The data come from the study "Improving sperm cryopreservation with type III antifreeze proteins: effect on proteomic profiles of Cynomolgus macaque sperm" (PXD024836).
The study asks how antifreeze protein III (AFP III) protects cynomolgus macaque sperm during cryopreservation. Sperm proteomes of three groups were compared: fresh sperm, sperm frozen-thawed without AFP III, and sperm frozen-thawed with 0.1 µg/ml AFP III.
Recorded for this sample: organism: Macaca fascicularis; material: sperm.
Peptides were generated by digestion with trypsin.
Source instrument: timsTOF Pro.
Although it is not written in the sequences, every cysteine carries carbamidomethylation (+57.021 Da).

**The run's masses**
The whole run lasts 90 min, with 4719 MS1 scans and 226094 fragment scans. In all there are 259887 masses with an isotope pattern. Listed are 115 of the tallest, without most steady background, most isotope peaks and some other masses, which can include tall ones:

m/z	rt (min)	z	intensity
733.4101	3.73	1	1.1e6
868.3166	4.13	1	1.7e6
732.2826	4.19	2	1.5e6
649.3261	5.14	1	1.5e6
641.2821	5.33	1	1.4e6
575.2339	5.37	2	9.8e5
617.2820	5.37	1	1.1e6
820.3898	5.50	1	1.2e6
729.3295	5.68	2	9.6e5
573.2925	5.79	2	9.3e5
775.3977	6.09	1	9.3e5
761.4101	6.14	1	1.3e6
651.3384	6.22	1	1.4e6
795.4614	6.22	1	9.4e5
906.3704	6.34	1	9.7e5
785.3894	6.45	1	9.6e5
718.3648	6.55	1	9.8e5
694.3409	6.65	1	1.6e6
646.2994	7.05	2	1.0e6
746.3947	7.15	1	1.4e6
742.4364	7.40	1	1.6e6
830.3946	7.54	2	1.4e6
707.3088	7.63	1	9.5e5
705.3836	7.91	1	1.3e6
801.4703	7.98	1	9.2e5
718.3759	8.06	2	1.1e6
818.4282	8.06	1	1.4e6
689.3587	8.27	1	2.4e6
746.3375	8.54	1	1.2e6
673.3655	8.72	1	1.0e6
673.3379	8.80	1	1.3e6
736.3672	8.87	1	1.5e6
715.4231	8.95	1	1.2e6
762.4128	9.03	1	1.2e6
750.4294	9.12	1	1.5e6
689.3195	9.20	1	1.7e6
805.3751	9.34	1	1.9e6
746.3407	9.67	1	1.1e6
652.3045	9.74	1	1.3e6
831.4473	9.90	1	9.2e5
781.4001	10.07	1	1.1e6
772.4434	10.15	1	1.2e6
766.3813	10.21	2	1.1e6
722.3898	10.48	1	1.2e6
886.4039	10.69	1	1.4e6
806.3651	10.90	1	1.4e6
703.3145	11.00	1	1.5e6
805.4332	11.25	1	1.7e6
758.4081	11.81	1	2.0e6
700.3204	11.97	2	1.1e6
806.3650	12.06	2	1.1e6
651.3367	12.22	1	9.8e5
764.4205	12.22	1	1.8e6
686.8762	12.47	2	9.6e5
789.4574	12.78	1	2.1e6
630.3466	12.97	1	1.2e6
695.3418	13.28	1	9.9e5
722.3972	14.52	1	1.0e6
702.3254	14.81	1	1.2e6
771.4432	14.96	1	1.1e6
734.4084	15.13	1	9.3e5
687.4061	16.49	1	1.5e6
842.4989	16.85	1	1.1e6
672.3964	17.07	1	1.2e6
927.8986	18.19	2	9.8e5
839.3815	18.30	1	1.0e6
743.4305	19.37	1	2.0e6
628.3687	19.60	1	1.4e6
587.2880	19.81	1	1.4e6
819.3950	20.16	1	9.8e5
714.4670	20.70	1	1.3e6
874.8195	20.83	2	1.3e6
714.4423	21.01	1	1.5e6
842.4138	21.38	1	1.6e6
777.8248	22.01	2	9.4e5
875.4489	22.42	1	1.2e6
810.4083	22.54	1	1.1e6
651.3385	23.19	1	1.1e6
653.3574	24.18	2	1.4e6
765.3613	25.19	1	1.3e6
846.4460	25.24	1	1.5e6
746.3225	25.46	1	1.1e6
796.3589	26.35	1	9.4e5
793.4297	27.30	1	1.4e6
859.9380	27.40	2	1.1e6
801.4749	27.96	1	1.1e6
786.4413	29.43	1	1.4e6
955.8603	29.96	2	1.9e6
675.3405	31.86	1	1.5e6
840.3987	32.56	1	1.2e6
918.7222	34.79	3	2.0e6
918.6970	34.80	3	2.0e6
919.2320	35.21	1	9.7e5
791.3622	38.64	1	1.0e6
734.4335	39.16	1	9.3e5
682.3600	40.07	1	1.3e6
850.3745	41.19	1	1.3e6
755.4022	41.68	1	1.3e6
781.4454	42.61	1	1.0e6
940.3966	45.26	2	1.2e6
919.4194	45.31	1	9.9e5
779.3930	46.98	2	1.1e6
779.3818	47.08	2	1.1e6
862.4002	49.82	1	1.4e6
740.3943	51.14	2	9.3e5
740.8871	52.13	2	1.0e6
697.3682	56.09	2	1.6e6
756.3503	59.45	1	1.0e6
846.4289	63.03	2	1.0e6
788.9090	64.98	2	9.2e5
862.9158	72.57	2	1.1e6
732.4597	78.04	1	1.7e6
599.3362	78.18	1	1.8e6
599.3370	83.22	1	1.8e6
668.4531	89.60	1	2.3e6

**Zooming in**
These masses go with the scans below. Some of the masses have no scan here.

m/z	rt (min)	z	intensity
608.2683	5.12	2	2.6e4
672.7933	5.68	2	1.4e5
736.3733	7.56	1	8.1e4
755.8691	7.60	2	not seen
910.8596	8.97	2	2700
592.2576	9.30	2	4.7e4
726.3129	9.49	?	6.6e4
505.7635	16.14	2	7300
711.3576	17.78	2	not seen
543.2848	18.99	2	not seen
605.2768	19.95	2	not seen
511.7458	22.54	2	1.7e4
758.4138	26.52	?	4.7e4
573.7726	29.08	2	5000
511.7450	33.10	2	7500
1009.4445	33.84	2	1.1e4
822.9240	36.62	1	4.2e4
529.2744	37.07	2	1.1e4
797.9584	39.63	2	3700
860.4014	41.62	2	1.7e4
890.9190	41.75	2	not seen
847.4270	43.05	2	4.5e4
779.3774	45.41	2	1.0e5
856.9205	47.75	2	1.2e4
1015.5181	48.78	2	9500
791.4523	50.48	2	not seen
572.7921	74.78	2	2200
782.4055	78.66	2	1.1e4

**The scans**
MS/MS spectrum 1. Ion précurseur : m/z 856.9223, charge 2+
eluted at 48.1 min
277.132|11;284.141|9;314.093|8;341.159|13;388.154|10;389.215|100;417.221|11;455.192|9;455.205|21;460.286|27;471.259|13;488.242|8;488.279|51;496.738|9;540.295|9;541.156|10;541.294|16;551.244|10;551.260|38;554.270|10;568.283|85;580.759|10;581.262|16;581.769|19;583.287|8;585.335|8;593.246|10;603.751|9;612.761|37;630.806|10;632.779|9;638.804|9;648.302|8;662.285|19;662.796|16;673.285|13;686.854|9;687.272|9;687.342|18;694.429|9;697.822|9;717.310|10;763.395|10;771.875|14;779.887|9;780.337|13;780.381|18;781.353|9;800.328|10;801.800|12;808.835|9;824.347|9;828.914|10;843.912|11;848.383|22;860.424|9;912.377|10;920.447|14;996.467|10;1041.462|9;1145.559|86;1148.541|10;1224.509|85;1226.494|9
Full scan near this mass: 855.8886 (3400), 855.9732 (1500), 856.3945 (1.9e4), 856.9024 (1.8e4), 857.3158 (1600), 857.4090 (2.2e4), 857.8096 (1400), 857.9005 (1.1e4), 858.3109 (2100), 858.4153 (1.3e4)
Fragment assignments: 417.221 [y7 2+], 920.447 [y8], 1145.559 [y10], 686.854 [y12 2+], 779.887 [y13 2+], 341.159 [b3], 455.205 [b4], 568.283 [b5], 662.796 [b12 2+], 551.260 [b5-NH3], 648.302 [b6-NH3]
Candidates: {"GPWNLPQSGYSHLTR": "high, 99%"}

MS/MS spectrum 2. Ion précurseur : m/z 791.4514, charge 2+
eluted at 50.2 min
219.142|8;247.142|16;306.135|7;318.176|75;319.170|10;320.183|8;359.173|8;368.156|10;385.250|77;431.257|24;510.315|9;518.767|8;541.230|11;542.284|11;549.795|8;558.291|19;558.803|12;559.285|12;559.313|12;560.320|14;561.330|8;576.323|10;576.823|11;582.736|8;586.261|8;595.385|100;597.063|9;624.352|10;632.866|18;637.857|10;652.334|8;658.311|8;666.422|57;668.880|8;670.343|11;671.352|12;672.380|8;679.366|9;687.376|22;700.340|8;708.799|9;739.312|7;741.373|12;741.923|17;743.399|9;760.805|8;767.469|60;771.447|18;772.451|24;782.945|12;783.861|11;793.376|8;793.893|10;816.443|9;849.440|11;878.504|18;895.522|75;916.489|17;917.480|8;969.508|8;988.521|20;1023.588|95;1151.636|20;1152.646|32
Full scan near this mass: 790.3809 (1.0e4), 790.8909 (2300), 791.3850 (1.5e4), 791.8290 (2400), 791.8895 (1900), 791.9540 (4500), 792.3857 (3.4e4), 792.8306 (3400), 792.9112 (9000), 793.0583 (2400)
Fragment assignments: 385.250 [y3], 595.385 [y5], 666.422 [y6], 767.469 [y7], 895.522 [y8], 1023.588 [y9], 1151.636 [y10], 576.323 [y10 2+], 632.866 [y11 2+], 741.923 [y13 2+], 247.142 [b2], 318.176 [b3], 431.257 [b4], 559.313 [b5], 687.376 [b6], 916.489 [b8], 878.504 [y8-NH3], 624.352 [y11-NH3 2+], 542.284 [b5-NH3], 670.343 [b6-NH3], 969.508 [b9-H2O], 782.945 [parent-NH3 2+], 576.823 [y10 2+ isotope]
Candidates: {"VFALQQQTAPLPLR": "high, 99%"}

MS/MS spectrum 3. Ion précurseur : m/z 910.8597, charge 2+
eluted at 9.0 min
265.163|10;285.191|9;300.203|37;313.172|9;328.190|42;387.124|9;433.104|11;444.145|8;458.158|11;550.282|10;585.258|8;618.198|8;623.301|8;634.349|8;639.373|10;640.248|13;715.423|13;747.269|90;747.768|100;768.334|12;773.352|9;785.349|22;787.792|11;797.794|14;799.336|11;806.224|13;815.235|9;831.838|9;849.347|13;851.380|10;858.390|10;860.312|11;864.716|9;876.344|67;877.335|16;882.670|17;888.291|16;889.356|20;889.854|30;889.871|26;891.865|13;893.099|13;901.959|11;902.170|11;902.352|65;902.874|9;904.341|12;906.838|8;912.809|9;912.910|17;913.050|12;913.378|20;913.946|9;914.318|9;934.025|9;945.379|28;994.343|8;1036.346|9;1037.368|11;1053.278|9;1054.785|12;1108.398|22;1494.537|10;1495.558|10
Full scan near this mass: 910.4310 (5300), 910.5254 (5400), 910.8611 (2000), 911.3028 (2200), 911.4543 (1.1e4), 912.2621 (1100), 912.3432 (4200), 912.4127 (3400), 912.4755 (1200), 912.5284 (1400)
Fragment assignments: nothing assigned
Candidates: unidentified

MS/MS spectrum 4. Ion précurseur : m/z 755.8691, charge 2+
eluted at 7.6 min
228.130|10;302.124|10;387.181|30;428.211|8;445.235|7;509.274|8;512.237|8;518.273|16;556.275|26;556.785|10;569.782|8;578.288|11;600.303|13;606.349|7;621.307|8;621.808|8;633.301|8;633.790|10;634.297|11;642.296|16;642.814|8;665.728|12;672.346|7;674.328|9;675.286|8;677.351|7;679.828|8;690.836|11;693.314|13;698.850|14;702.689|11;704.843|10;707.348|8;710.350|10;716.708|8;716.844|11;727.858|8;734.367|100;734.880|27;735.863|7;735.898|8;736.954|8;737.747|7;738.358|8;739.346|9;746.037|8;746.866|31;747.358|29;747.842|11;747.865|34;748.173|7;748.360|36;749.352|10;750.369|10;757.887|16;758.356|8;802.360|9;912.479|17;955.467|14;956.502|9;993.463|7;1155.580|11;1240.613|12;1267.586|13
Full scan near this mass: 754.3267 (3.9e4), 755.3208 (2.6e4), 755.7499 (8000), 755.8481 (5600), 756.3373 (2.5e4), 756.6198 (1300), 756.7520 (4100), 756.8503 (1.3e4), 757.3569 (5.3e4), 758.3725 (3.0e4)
Fragment assignments: 518.273 [y4], 955.467 [y7], 642.296 [y10 2+], 698.850 [y11 2+], 228.130 [b2], 428.211 [b4], 556.275 [b5], 693.314 [b6], 993.463 [b8], 387.181 [y3-H2O], 633.301 [y10-H2O 2+], 633.790 [y10-NH3 2+], 746.866 [parent-H2O 2+], 747.358 [parent-NH3 2+], 634.297 [y10-NH3 2+ isotope], 747.865 [parent-NH3 2+ isotope]
Candidates: {"NLEAQHK[Carbamyl]ELEEK": "low, 40%", "something else": "low, 60%"}

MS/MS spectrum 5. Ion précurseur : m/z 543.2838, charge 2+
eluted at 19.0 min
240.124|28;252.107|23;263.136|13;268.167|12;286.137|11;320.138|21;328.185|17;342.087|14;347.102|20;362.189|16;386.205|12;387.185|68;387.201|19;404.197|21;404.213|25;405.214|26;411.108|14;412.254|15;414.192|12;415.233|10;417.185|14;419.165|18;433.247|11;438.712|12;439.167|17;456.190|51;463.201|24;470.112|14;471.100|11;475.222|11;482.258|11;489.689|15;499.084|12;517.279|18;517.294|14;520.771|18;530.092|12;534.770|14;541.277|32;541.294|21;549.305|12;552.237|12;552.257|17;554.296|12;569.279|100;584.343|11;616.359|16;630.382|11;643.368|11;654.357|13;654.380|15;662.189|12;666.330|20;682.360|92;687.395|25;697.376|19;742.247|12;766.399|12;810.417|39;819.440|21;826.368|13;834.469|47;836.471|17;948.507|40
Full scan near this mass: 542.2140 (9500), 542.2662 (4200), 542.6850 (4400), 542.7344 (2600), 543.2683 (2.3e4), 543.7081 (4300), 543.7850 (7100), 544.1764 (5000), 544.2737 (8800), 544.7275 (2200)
Fragment assignments: 404.213 [y3], 517.294 [y4], 630.382 [y5], 687.395 [y6], 834.469 [y7], 948.507 [y8], 252.107 [b2], 456.190 [b4], 569.279 [b5], 682.360 [b6], 810.417 [b7], 386.205 [y3-H2O], 387.185 [y3-NH3], 439.167 [b4-NH3], 552.257 [b5-NH3], 534.770 [parent-NH3 2+], 412.254 [GLIQ internal]
Candidates: {"HNFGLIQEK": "high, 99%"}

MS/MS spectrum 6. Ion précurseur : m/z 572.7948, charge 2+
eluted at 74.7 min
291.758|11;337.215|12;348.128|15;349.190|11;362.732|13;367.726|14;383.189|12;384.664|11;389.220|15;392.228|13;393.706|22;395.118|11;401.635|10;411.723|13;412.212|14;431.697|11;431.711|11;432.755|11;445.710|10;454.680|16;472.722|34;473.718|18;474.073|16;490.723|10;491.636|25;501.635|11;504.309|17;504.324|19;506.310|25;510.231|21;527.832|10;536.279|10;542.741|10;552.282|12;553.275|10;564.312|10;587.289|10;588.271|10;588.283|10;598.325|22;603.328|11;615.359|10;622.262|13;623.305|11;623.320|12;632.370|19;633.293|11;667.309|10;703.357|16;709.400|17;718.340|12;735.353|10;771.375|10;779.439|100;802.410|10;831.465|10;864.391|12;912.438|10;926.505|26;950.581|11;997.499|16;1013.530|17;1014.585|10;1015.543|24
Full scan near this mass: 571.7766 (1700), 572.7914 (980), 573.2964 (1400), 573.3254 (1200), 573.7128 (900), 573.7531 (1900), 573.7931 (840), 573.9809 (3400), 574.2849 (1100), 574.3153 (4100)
Fragment assignments: 504.324 [y4], 632.370 [y5], 779.439 [y6], 926.505 [y7], 1013.530 [y8], 615.359 [y5-NH3], 348.128 [b3-H2O]
Candidates: {"MSFFQLLMK": "high, 99%"}

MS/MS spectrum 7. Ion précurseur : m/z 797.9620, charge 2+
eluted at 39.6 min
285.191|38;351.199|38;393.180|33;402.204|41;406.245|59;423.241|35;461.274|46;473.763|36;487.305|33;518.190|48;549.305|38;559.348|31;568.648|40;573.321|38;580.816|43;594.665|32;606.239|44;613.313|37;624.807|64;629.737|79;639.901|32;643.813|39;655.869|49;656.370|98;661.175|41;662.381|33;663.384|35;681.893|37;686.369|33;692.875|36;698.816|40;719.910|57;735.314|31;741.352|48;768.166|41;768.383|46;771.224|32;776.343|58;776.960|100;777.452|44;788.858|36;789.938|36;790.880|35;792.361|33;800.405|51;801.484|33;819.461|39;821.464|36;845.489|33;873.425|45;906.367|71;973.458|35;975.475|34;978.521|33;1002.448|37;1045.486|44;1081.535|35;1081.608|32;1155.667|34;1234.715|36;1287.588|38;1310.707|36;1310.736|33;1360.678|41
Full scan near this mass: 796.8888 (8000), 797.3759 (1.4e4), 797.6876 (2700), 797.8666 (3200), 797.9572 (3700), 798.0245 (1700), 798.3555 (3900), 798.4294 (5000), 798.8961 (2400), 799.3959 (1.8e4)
Fragment assignments: nothing assigned
Candidates: none found

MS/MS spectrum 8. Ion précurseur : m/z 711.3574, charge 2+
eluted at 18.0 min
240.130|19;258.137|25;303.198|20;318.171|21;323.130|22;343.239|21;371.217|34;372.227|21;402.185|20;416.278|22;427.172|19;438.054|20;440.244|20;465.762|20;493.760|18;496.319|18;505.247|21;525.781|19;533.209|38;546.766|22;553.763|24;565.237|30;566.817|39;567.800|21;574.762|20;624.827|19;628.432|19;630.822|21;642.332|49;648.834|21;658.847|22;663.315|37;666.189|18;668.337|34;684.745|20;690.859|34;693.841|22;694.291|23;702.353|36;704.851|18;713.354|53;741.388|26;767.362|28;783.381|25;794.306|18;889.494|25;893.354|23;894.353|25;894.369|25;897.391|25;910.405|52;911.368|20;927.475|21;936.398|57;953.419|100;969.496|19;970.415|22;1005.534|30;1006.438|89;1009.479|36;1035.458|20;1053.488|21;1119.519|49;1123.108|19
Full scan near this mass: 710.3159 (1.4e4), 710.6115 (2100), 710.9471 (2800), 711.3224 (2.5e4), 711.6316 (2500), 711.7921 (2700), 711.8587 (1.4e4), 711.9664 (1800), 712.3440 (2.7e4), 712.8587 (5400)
Fragment assignments: 303.198 [y3], 416.278 [y4], 628.432 [y6], 566.817 [y10 2+], 533.209 [b5], 893.354 [b8], 1006.438 [b9], 1119.519 [b10], 493.760 [y9-H2O 2+], 702.353 [parent-H2O 2+], 894.353 [b8 isotope]
Candidates: {"SSDKDTCVLLVGK": "medium, 70%", "something else": "very low, 30%"}

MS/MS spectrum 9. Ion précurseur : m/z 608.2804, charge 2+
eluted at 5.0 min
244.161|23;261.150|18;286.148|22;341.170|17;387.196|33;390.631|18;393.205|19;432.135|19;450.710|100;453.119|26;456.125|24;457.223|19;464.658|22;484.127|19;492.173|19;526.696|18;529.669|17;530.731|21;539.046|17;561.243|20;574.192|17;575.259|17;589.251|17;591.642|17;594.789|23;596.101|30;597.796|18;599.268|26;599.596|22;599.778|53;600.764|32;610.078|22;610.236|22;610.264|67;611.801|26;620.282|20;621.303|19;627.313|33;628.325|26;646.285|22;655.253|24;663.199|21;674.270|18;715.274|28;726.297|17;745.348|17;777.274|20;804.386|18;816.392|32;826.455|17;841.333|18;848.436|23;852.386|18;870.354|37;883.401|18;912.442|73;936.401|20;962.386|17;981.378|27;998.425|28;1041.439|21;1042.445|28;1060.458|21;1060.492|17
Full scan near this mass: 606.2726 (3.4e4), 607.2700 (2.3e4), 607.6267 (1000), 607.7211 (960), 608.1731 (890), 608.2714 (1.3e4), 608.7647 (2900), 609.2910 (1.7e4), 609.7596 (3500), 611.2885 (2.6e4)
Fragment assignments: nothing assigned
Candidates: no confident match

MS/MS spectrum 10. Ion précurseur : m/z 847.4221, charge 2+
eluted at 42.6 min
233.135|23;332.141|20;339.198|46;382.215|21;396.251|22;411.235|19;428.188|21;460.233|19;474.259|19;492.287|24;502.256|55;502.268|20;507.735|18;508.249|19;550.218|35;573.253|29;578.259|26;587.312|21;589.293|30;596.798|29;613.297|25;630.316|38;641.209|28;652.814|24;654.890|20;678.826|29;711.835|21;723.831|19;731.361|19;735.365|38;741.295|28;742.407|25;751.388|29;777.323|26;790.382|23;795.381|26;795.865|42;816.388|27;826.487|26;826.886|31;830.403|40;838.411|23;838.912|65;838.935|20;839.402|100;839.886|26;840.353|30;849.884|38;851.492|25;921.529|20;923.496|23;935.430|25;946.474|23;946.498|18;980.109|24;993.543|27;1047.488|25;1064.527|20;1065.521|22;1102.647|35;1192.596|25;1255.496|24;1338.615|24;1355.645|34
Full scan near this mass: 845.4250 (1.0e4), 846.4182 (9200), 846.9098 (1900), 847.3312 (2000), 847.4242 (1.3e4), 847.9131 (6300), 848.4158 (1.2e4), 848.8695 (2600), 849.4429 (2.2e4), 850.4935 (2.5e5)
Fragment assignments: 1064.527 [y9], 1192.596 [y10], 596.798 [y10 2+], 1355.645 [y11], 339.198 [b3], 502.268 [b4], 630.316 [b5], 731.361 [b6], 946.474 [y8-NH3], 1047.488 [y9-NH3], 1338.615 [y11-NH3], 790.382 [y13-NH3 2+], 613.297 [b5-NH3], 838.411 [parent-H2O 2+], 838.912 [parent-NH3 2+], 1065.521 [y9 isotope]
Candidates: {"PQLYQTDQGEVFLR": "very low, 25%", "something else": "medium, 75%"}

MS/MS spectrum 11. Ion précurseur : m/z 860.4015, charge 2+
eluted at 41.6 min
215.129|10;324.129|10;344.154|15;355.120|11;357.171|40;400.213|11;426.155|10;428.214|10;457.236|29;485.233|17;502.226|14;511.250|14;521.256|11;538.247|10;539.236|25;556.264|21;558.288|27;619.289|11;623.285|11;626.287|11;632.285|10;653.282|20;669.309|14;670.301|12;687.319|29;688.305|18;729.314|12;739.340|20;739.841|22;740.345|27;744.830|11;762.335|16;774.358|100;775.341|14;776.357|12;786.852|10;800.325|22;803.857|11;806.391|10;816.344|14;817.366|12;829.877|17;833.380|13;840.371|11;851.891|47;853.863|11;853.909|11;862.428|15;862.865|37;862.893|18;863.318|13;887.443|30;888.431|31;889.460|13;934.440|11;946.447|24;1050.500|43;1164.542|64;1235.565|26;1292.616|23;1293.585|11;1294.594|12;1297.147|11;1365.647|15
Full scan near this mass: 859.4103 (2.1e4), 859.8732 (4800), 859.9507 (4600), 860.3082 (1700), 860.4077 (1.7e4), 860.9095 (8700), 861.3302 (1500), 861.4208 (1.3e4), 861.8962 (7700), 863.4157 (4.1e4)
Fragment assignments: 344.154 [y3], 457.236 [y4], 558.288 [y5], 687.319 [y6], 774.358 [y7], 887.443 [y8], 1050.500 [y9], 1164.542 [y10], 1235.565 [y11], 1292.616 [y12], 739.340 [y14 2+], 803.857 [y15 2+], 357.171 [b3], 428.214 [b4], 485.233 [b5], 556.264 [b6], 670.301 [b7], 833.380 [b8], 946.447 [b9], 669.309 [y6-H2O], 538.247 [b6-H2O], 539.236 [b6-NH3], 653.282 [b7-NH3], 816.344 [b8-NH3], 400.213 [a4], 851.891 [parent-NH3 2+], 739.841 [y14 2+ isotope], 740.345 [y14 2+ 2nd isotope]
Candidates: {"IENAGANYLSETLTSH": "high, 99%"}

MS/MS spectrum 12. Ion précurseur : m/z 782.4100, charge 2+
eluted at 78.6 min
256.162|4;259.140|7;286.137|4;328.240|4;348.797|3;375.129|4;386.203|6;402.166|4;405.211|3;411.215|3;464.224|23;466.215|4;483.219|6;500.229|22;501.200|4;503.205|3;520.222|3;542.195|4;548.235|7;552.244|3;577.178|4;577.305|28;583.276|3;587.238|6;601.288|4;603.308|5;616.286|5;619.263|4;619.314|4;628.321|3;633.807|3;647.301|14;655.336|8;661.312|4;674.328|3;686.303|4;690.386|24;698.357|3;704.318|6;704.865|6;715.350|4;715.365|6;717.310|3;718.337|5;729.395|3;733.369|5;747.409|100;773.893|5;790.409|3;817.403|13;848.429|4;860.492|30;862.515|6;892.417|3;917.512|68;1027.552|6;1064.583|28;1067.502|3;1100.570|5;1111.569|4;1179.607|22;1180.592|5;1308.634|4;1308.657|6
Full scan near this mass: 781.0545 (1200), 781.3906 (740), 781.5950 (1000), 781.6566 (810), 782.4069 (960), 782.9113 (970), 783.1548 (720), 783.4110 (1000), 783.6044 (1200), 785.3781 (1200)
Fragment assignments: nothing assigned
Candidates: no confident match

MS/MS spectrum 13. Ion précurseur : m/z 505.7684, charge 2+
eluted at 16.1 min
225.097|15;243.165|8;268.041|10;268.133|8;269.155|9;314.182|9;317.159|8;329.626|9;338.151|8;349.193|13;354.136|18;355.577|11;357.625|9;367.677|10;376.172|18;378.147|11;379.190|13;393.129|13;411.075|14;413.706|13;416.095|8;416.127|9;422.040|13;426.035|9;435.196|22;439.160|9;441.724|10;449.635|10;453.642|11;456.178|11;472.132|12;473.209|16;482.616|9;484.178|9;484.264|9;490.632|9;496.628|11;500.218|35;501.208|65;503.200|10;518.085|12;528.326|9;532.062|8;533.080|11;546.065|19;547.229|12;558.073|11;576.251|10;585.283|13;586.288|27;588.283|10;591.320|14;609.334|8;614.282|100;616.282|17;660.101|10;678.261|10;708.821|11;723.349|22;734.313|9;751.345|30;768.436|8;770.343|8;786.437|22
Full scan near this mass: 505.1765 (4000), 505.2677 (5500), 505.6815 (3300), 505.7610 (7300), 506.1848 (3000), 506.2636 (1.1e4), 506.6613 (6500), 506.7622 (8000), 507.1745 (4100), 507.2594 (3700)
Fragment assignments: 768.436 [y6], 354.136 [b3], 501.208 [b4], 614.282 [b5], 751.345 [b6], 376.172 [b6 2+], 243.165 [y2-NH3], 225.097 [b2-H2O], 484.178 [b4-NH3], 734.313 [b6-NH3], 473.209 [a4], 723.349 [a6]
Candidates: {"QNE[Dehydrated]FLHLK": "medium, 75%", "something else": "very low, 25%"}

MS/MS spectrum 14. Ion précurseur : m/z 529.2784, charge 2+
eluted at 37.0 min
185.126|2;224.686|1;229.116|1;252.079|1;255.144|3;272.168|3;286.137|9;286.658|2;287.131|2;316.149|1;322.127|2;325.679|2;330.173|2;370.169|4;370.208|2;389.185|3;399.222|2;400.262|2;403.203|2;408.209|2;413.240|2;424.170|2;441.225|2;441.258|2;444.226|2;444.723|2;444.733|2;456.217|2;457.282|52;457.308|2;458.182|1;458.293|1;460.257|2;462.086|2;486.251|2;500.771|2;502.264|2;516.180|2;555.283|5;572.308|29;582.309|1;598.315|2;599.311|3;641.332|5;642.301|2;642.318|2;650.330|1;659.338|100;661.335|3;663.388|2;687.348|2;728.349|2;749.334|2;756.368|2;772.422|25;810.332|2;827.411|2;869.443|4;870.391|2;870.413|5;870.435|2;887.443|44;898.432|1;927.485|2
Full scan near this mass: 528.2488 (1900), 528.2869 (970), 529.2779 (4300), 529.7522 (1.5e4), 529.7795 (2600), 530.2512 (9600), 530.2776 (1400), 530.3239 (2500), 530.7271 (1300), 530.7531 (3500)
Fragment assignments: nothing assigned
Candidates: no peptide assigned

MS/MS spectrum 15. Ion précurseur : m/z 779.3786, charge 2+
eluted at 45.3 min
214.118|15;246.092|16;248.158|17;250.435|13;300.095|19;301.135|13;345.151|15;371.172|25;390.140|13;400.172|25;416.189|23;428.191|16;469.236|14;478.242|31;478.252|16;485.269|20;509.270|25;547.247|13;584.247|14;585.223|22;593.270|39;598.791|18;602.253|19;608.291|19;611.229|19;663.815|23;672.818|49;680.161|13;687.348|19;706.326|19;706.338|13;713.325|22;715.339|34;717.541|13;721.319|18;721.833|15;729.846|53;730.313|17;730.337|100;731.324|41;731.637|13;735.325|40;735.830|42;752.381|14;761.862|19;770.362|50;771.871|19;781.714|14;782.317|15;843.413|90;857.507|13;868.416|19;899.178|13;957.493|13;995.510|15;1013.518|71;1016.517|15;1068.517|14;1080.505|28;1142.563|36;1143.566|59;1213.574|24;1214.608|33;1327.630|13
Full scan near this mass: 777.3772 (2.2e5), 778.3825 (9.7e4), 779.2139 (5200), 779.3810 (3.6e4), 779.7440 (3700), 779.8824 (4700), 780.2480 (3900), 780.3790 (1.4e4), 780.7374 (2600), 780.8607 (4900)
Fragment assignments: 248.158 [y2], 478.252 [y4], 593.270 [y5], 730.337 [y6], 843.413 [y7], 1013.518 [y9], 1142.563 [y10], 1213.574 [y11], 672.818 [y12 2+], 729.846 [y13 2+], 214.118 [b2], 345.151 [b3], 416.189 [b4], 602.253 [b6], 715.339 [b7], 1080.505 [b10], 706.326 [b13 2+], 995.510 [y9-H2O], 598.791 [y11-NH3 2+], 1327.630 [y12-NH3], 663.815 [y12-H2O 2+], 721.319 [y13-NH3 2+], 584.247 [b6-H2O], 585.223 [b6-NH3], 687.348 [a7], 770.362 [parent-H2O 2+]
Candidates: {"VNMAEGIIHDTETK": "high, 99%"}

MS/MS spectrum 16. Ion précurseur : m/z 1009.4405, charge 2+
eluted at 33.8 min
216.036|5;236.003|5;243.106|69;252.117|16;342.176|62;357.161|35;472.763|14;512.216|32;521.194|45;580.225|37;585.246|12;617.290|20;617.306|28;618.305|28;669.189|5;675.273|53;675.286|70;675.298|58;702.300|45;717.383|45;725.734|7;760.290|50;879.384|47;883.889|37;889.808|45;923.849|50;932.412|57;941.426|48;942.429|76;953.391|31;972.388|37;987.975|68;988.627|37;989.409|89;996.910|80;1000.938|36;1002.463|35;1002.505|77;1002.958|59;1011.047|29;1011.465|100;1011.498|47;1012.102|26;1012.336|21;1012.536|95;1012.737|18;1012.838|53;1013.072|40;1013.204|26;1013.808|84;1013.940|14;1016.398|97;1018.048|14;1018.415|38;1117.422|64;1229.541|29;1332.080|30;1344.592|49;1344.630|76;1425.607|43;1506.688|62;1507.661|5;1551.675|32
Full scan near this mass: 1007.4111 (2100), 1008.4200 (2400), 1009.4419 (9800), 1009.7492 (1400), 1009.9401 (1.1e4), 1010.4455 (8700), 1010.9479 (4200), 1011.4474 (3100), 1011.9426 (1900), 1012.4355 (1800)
Fragment assignments: 243.106 [y2], 342.176 [y3], 617.306 [y5], 1002.505 [y9], 1506.688 [y13], 883.889 [y15 2+], 512.216 [b4], 675.286 [b5], 1016.398 [b8], 1229.541 [y11-NH3], 932.412 [y16-NH3 2+], 879.384 [b15-H2O 2+], 1000.938 [parent-NH3 2+]
Candidates: {"HNPYYPEDTGQVFQVSH": "medium, 70%", "something else": "very low, 30%"}

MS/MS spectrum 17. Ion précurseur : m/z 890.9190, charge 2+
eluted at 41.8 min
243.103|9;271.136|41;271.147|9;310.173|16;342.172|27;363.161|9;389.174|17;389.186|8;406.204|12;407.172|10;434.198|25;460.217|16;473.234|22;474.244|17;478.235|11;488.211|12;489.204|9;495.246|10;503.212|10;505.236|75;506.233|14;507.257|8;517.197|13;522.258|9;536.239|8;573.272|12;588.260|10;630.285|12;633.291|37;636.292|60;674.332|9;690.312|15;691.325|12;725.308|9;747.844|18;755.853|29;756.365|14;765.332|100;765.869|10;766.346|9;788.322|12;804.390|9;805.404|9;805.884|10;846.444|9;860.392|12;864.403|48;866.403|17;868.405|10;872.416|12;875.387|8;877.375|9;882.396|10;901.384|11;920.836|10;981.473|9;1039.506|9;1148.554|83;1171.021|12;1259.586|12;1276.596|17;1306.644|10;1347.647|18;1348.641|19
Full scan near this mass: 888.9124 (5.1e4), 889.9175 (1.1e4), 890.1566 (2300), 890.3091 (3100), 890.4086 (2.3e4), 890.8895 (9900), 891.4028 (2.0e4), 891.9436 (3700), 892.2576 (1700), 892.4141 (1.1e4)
Fragment assignments: 310.173 [y2], 473.234 [y3], 636.292 [y4], 765.332 [y5], 864.403 [y6], 1148.554 [y9], 1276.596 [y10], 1347.647 [y11], 674.332 [y11 2+], 755.853 [y12 2+], 805.404 [y13 2+], 271.136 [b3], 434.198 [b4], 505.236 [b5], 633.291 [b6], 690.312 [b7], 1259.586 [y10-NH3], 630.285 [y10-NH3 2+], 488.211 [b5-NH3], 406.204 [a4], 882.396 [parent-NH3 2+], 363.161 [YAQ internal], 1348.641 [y11 isotope]
Candidates: {"GNVYAQGNLVEYYYK": "high, 99%"}

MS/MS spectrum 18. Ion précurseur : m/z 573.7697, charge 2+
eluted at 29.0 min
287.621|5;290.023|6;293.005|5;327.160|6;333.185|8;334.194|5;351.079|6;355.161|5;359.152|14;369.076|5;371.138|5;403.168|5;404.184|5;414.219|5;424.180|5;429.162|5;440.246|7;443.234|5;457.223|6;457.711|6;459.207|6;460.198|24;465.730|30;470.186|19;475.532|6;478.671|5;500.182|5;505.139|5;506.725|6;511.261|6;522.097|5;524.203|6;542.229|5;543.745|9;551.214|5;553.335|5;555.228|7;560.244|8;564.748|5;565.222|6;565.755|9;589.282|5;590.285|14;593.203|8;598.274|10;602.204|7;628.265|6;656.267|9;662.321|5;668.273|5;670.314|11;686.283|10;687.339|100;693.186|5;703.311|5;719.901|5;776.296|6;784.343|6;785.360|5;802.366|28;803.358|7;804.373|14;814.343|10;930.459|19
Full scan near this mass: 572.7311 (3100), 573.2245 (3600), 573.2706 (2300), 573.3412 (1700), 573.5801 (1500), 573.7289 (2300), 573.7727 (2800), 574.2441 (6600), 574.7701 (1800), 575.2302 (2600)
Fragment assignments: 333.185 [y2], 590.285 [y4], 687.339 [y5], 802.366 [y6], 930.459 [y7], 465.730 [y7 2+], 460.198 [b4], 686.283 [b6], 814.343 [b7], 443.234 [y3-H2O], 670.314 [y5-NH3], 784.343 [y6-H2O], 457.223 [y7-NH3 2+], 327.160 [b3-H2O], 668.273 [b6-H2O], 359.152 [DKD internal]
Candidates: {"TDKDPEQWK": "high, 99%"}

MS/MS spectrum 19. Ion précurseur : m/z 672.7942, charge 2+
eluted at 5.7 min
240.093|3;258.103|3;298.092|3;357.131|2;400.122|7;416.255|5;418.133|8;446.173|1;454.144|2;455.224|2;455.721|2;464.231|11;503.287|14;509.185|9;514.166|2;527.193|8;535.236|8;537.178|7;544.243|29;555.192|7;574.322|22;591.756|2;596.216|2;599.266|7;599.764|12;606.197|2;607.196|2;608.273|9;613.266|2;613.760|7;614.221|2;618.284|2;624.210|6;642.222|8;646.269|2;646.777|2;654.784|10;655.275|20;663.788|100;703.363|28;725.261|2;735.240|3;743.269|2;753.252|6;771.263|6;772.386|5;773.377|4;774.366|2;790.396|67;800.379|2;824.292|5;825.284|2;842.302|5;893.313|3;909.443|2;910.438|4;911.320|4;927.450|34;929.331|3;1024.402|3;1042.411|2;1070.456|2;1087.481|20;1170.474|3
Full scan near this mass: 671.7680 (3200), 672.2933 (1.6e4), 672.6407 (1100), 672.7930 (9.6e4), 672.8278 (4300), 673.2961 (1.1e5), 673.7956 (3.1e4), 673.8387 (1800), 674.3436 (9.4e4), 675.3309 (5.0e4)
Fragment assignments: 416.255 [y3], 503.287 [y4], 574.322 [y5], 703.363 [y6], 790.396 [y7], 927.450 [y8], 464.231 [y8 2+], 1087.481 [y9], 544.243 [y9 2+], 608.273 [y10 2+], 258.103 [b2], 418.133 [b3], 555.192 [b4], 642.222 [b5], 771.263 [b6], 842.302 [b7], 929.331 [b8], 1042.411 [b9], 1170.474 [b10], 772.386 [y7-H2O], 773.377 [y7-NH3], 909.443 [y8-H2O], 455.224 [y8-H2O 2+], 455.721 [y8-NH3 2+], 1070.456 [y9-NH3], 535.236 [y9-H2O 2+], 599.266 [y10-H2O 2+], 599.764 [y10-NH3 2+], 240.093 [b2-H2O], 400.122 [b3-H2O], 537.178 [b4-H2O], 624.210 [b5-H2O], 753.252 [b6-H2O], 824.292 [b7-H2O], 911.320 [b8-H2O], 1024.402 [b9-H2O], 527.193 [a4], 743.269 [a6], 663.788 [parent-H2O 2+], 298.092 [CH internal], 514.166 [CHSE internal]
Candidates: {"EQCHSEASLQR": "high, 99%"}

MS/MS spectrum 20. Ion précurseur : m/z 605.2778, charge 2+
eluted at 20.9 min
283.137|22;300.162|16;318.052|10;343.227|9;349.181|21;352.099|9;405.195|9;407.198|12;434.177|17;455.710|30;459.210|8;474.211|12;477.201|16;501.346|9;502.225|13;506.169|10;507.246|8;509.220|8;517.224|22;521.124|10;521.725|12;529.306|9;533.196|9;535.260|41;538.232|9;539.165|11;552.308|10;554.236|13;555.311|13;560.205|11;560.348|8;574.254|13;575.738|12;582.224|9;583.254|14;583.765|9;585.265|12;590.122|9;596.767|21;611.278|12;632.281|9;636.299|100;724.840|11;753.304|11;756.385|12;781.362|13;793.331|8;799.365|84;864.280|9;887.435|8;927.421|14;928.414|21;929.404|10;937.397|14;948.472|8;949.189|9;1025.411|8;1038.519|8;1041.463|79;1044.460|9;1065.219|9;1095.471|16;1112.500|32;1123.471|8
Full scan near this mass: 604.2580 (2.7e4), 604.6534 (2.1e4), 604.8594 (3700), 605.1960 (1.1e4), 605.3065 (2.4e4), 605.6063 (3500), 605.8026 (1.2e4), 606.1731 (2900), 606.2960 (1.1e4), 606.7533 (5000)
Fragment assignments: 349.181 [y3], 535.260 [y4], 636.299 [y5], 799.365 [y6], 927.421 [y7], 1041.463 [y8], 1112.500 [y9], 283.137 [b3], 574.254 [b5], 1095.471 [y9-NH3], 596.767 [parent-NH3 2+], 477.201 [ANQY internal]
Candidates: {"PANQYTWSSR": "high, 99%"}

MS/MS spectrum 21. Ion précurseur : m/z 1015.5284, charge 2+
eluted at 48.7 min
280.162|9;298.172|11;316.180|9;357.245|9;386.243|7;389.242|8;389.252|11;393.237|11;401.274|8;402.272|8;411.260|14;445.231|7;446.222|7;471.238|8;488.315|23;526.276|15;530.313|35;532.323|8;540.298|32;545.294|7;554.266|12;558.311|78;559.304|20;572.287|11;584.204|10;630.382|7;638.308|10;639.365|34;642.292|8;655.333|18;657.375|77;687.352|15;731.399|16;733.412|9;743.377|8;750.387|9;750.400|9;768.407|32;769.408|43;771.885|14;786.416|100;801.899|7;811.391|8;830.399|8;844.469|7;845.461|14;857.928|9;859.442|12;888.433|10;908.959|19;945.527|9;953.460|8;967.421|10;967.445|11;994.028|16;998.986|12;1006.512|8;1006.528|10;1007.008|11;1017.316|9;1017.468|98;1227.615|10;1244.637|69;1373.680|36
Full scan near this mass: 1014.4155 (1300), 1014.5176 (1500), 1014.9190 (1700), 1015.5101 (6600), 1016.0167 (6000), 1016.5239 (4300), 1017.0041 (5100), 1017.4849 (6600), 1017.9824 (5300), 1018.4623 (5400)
Fragment assignments: 389.252 [y3], 488.315 [y4], 731.399 [y6], 945.527 [y8], 1244.637 [y11], 1373.680 [y12], 687.352 [y12 2+], 316.180 [b3], 558.311 [b5], 657.375 [b6], 786.416 [b7], 1227.615 [y11-NH3], 298.172 [b3-H2O], 411.260 [b4-H2O], 540.298 [b5-H2O], 639.365 [b6-H2O], 768.407 [b7-H2O], 530.313 [a5], 1006.528 [parent-H2O 2+], 1007.008 [parent-NH3 2+], 471.238 [LEVE internal]
Candidates: {"TITLEVEPSDTIENVK[Carbamyl]AK": "very low, 20%", "TITLEVEPSDTLENVK[Carbamyl]AK": "very low, 20%", "something else": "low, 60%"}

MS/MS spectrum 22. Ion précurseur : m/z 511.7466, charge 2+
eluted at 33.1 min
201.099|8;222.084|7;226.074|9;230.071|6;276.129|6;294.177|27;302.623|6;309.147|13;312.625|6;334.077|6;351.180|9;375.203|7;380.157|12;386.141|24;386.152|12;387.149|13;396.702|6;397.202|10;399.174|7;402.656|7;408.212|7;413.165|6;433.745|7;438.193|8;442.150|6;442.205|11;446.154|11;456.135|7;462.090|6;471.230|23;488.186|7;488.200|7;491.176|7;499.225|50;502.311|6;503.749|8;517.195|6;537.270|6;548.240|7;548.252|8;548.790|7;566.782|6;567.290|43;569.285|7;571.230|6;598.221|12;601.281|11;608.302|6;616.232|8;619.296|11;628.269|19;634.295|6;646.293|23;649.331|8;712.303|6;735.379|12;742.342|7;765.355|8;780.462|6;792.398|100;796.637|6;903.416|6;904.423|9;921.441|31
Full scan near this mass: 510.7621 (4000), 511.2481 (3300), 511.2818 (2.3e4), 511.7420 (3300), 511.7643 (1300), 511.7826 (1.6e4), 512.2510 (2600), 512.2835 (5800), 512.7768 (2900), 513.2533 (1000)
Fragment assignments: 294.177 [y2], 567.290 [y4], 735.379 [y6], 792.398 [y7], 396.702 [y7 2+], 921.441 [y8], 616.232 [b6], 649.331 [y5-NH3], 904.423 [y8-NH3], 438.193 [b5-H2O], 598.221 [b6-H2O], 442.205 [S[Dehydrated]VCL internal]
Candidates: {"TEGS[Dehydrated]VCLFK": "fairly high, 90%"}

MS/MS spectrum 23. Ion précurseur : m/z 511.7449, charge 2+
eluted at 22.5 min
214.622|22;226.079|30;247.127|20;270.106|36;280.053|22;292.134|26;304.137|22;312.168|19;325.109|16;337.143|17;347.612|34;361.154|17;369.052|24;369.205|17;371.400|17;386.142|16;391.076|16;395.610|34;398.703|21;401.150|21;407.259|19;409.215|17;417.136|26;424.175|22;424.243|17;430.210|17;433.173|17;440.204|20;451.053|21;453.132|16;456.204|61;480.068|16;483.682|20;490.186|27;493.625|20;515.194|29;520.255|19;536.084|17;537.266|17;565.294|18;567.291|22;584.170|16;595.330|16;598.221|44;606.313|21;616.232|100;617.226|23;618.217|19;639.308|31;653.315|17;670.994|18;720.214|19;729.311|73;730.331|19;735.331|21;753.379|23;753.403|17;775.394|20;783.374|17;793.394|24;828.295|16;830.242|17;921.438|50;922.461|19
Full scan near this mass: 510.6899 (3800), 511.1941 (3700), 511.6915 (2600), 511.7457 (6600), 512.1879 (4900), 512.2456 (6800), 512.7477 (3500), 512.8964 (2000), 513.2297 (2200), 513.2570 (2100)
Fragment assignments: 407.259 [y3], 567.291 [y4], 753.379 [y6], 921.438 [y8], 270.106 [b3], 456.204 [b5], 616.232 [b6], 729.311 [b7], 793.394 [y7-NH3], 598.221 [b6-H2O], 520.255 [VCLF internal]
Candidates: {"TE[Dehydrated]GSVCLFK": "very low, 35%", "T[Dehydrated]EGSVCLFK": "very low, 35%", "TEGS[Dehydrated]VCLFK": "very low, 5%", "something else": "very low, 25%"}

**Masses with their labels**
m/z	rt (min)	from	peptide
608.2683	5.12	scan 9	unlabelled
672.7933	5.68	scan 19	EQCHSEASLQR
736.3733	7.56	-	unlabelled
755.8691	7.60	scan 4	NLEAQHK[Carbamyl]ELEEK (only a guess)
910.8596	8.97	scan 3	unlabelled
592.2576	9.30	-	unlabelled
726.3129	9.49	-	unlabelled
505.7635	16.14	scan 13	QNE[Dehydrated]FLHLK (uncertain)
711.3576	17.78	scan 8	SSDKDTCVLLVGK (uncertain)
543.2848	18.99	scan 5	HNFGLIQEK
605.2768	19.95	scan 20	PANQYTWSSR
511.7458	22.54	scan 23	TE[Dehydrated]GSVCLFK (only a guess)
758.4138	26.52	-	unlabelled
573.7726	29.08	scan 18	TDKDPEQWK
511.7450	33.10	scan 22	TEGS[Dehydrated]VCLFK
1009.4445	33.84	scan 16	HNPYYPEDTGQVFQVSH (uncertain)
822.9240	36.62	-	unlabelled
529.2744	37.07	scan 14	unlabelled
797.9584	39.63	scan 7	unlabelled
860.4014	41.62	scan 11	IENAGANYLSETLTSH
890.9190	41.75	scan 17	GNVYAQGNLVEYYYK
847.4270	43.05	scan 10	PQLYQTDQGEVFLR (only a guess)
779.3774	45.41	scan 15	VNMAEGIIHDTETK
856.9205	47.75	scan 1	GPWNLPQSGYSHLTR
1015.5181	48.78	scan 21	TITLEVEPSDTIENVK[Carbamyl]AK (only a guess)
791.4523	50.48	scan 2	VFALQQQTAPLPLR
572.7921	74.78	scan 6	MSFFQLLMK
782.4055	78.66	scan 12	unlabelled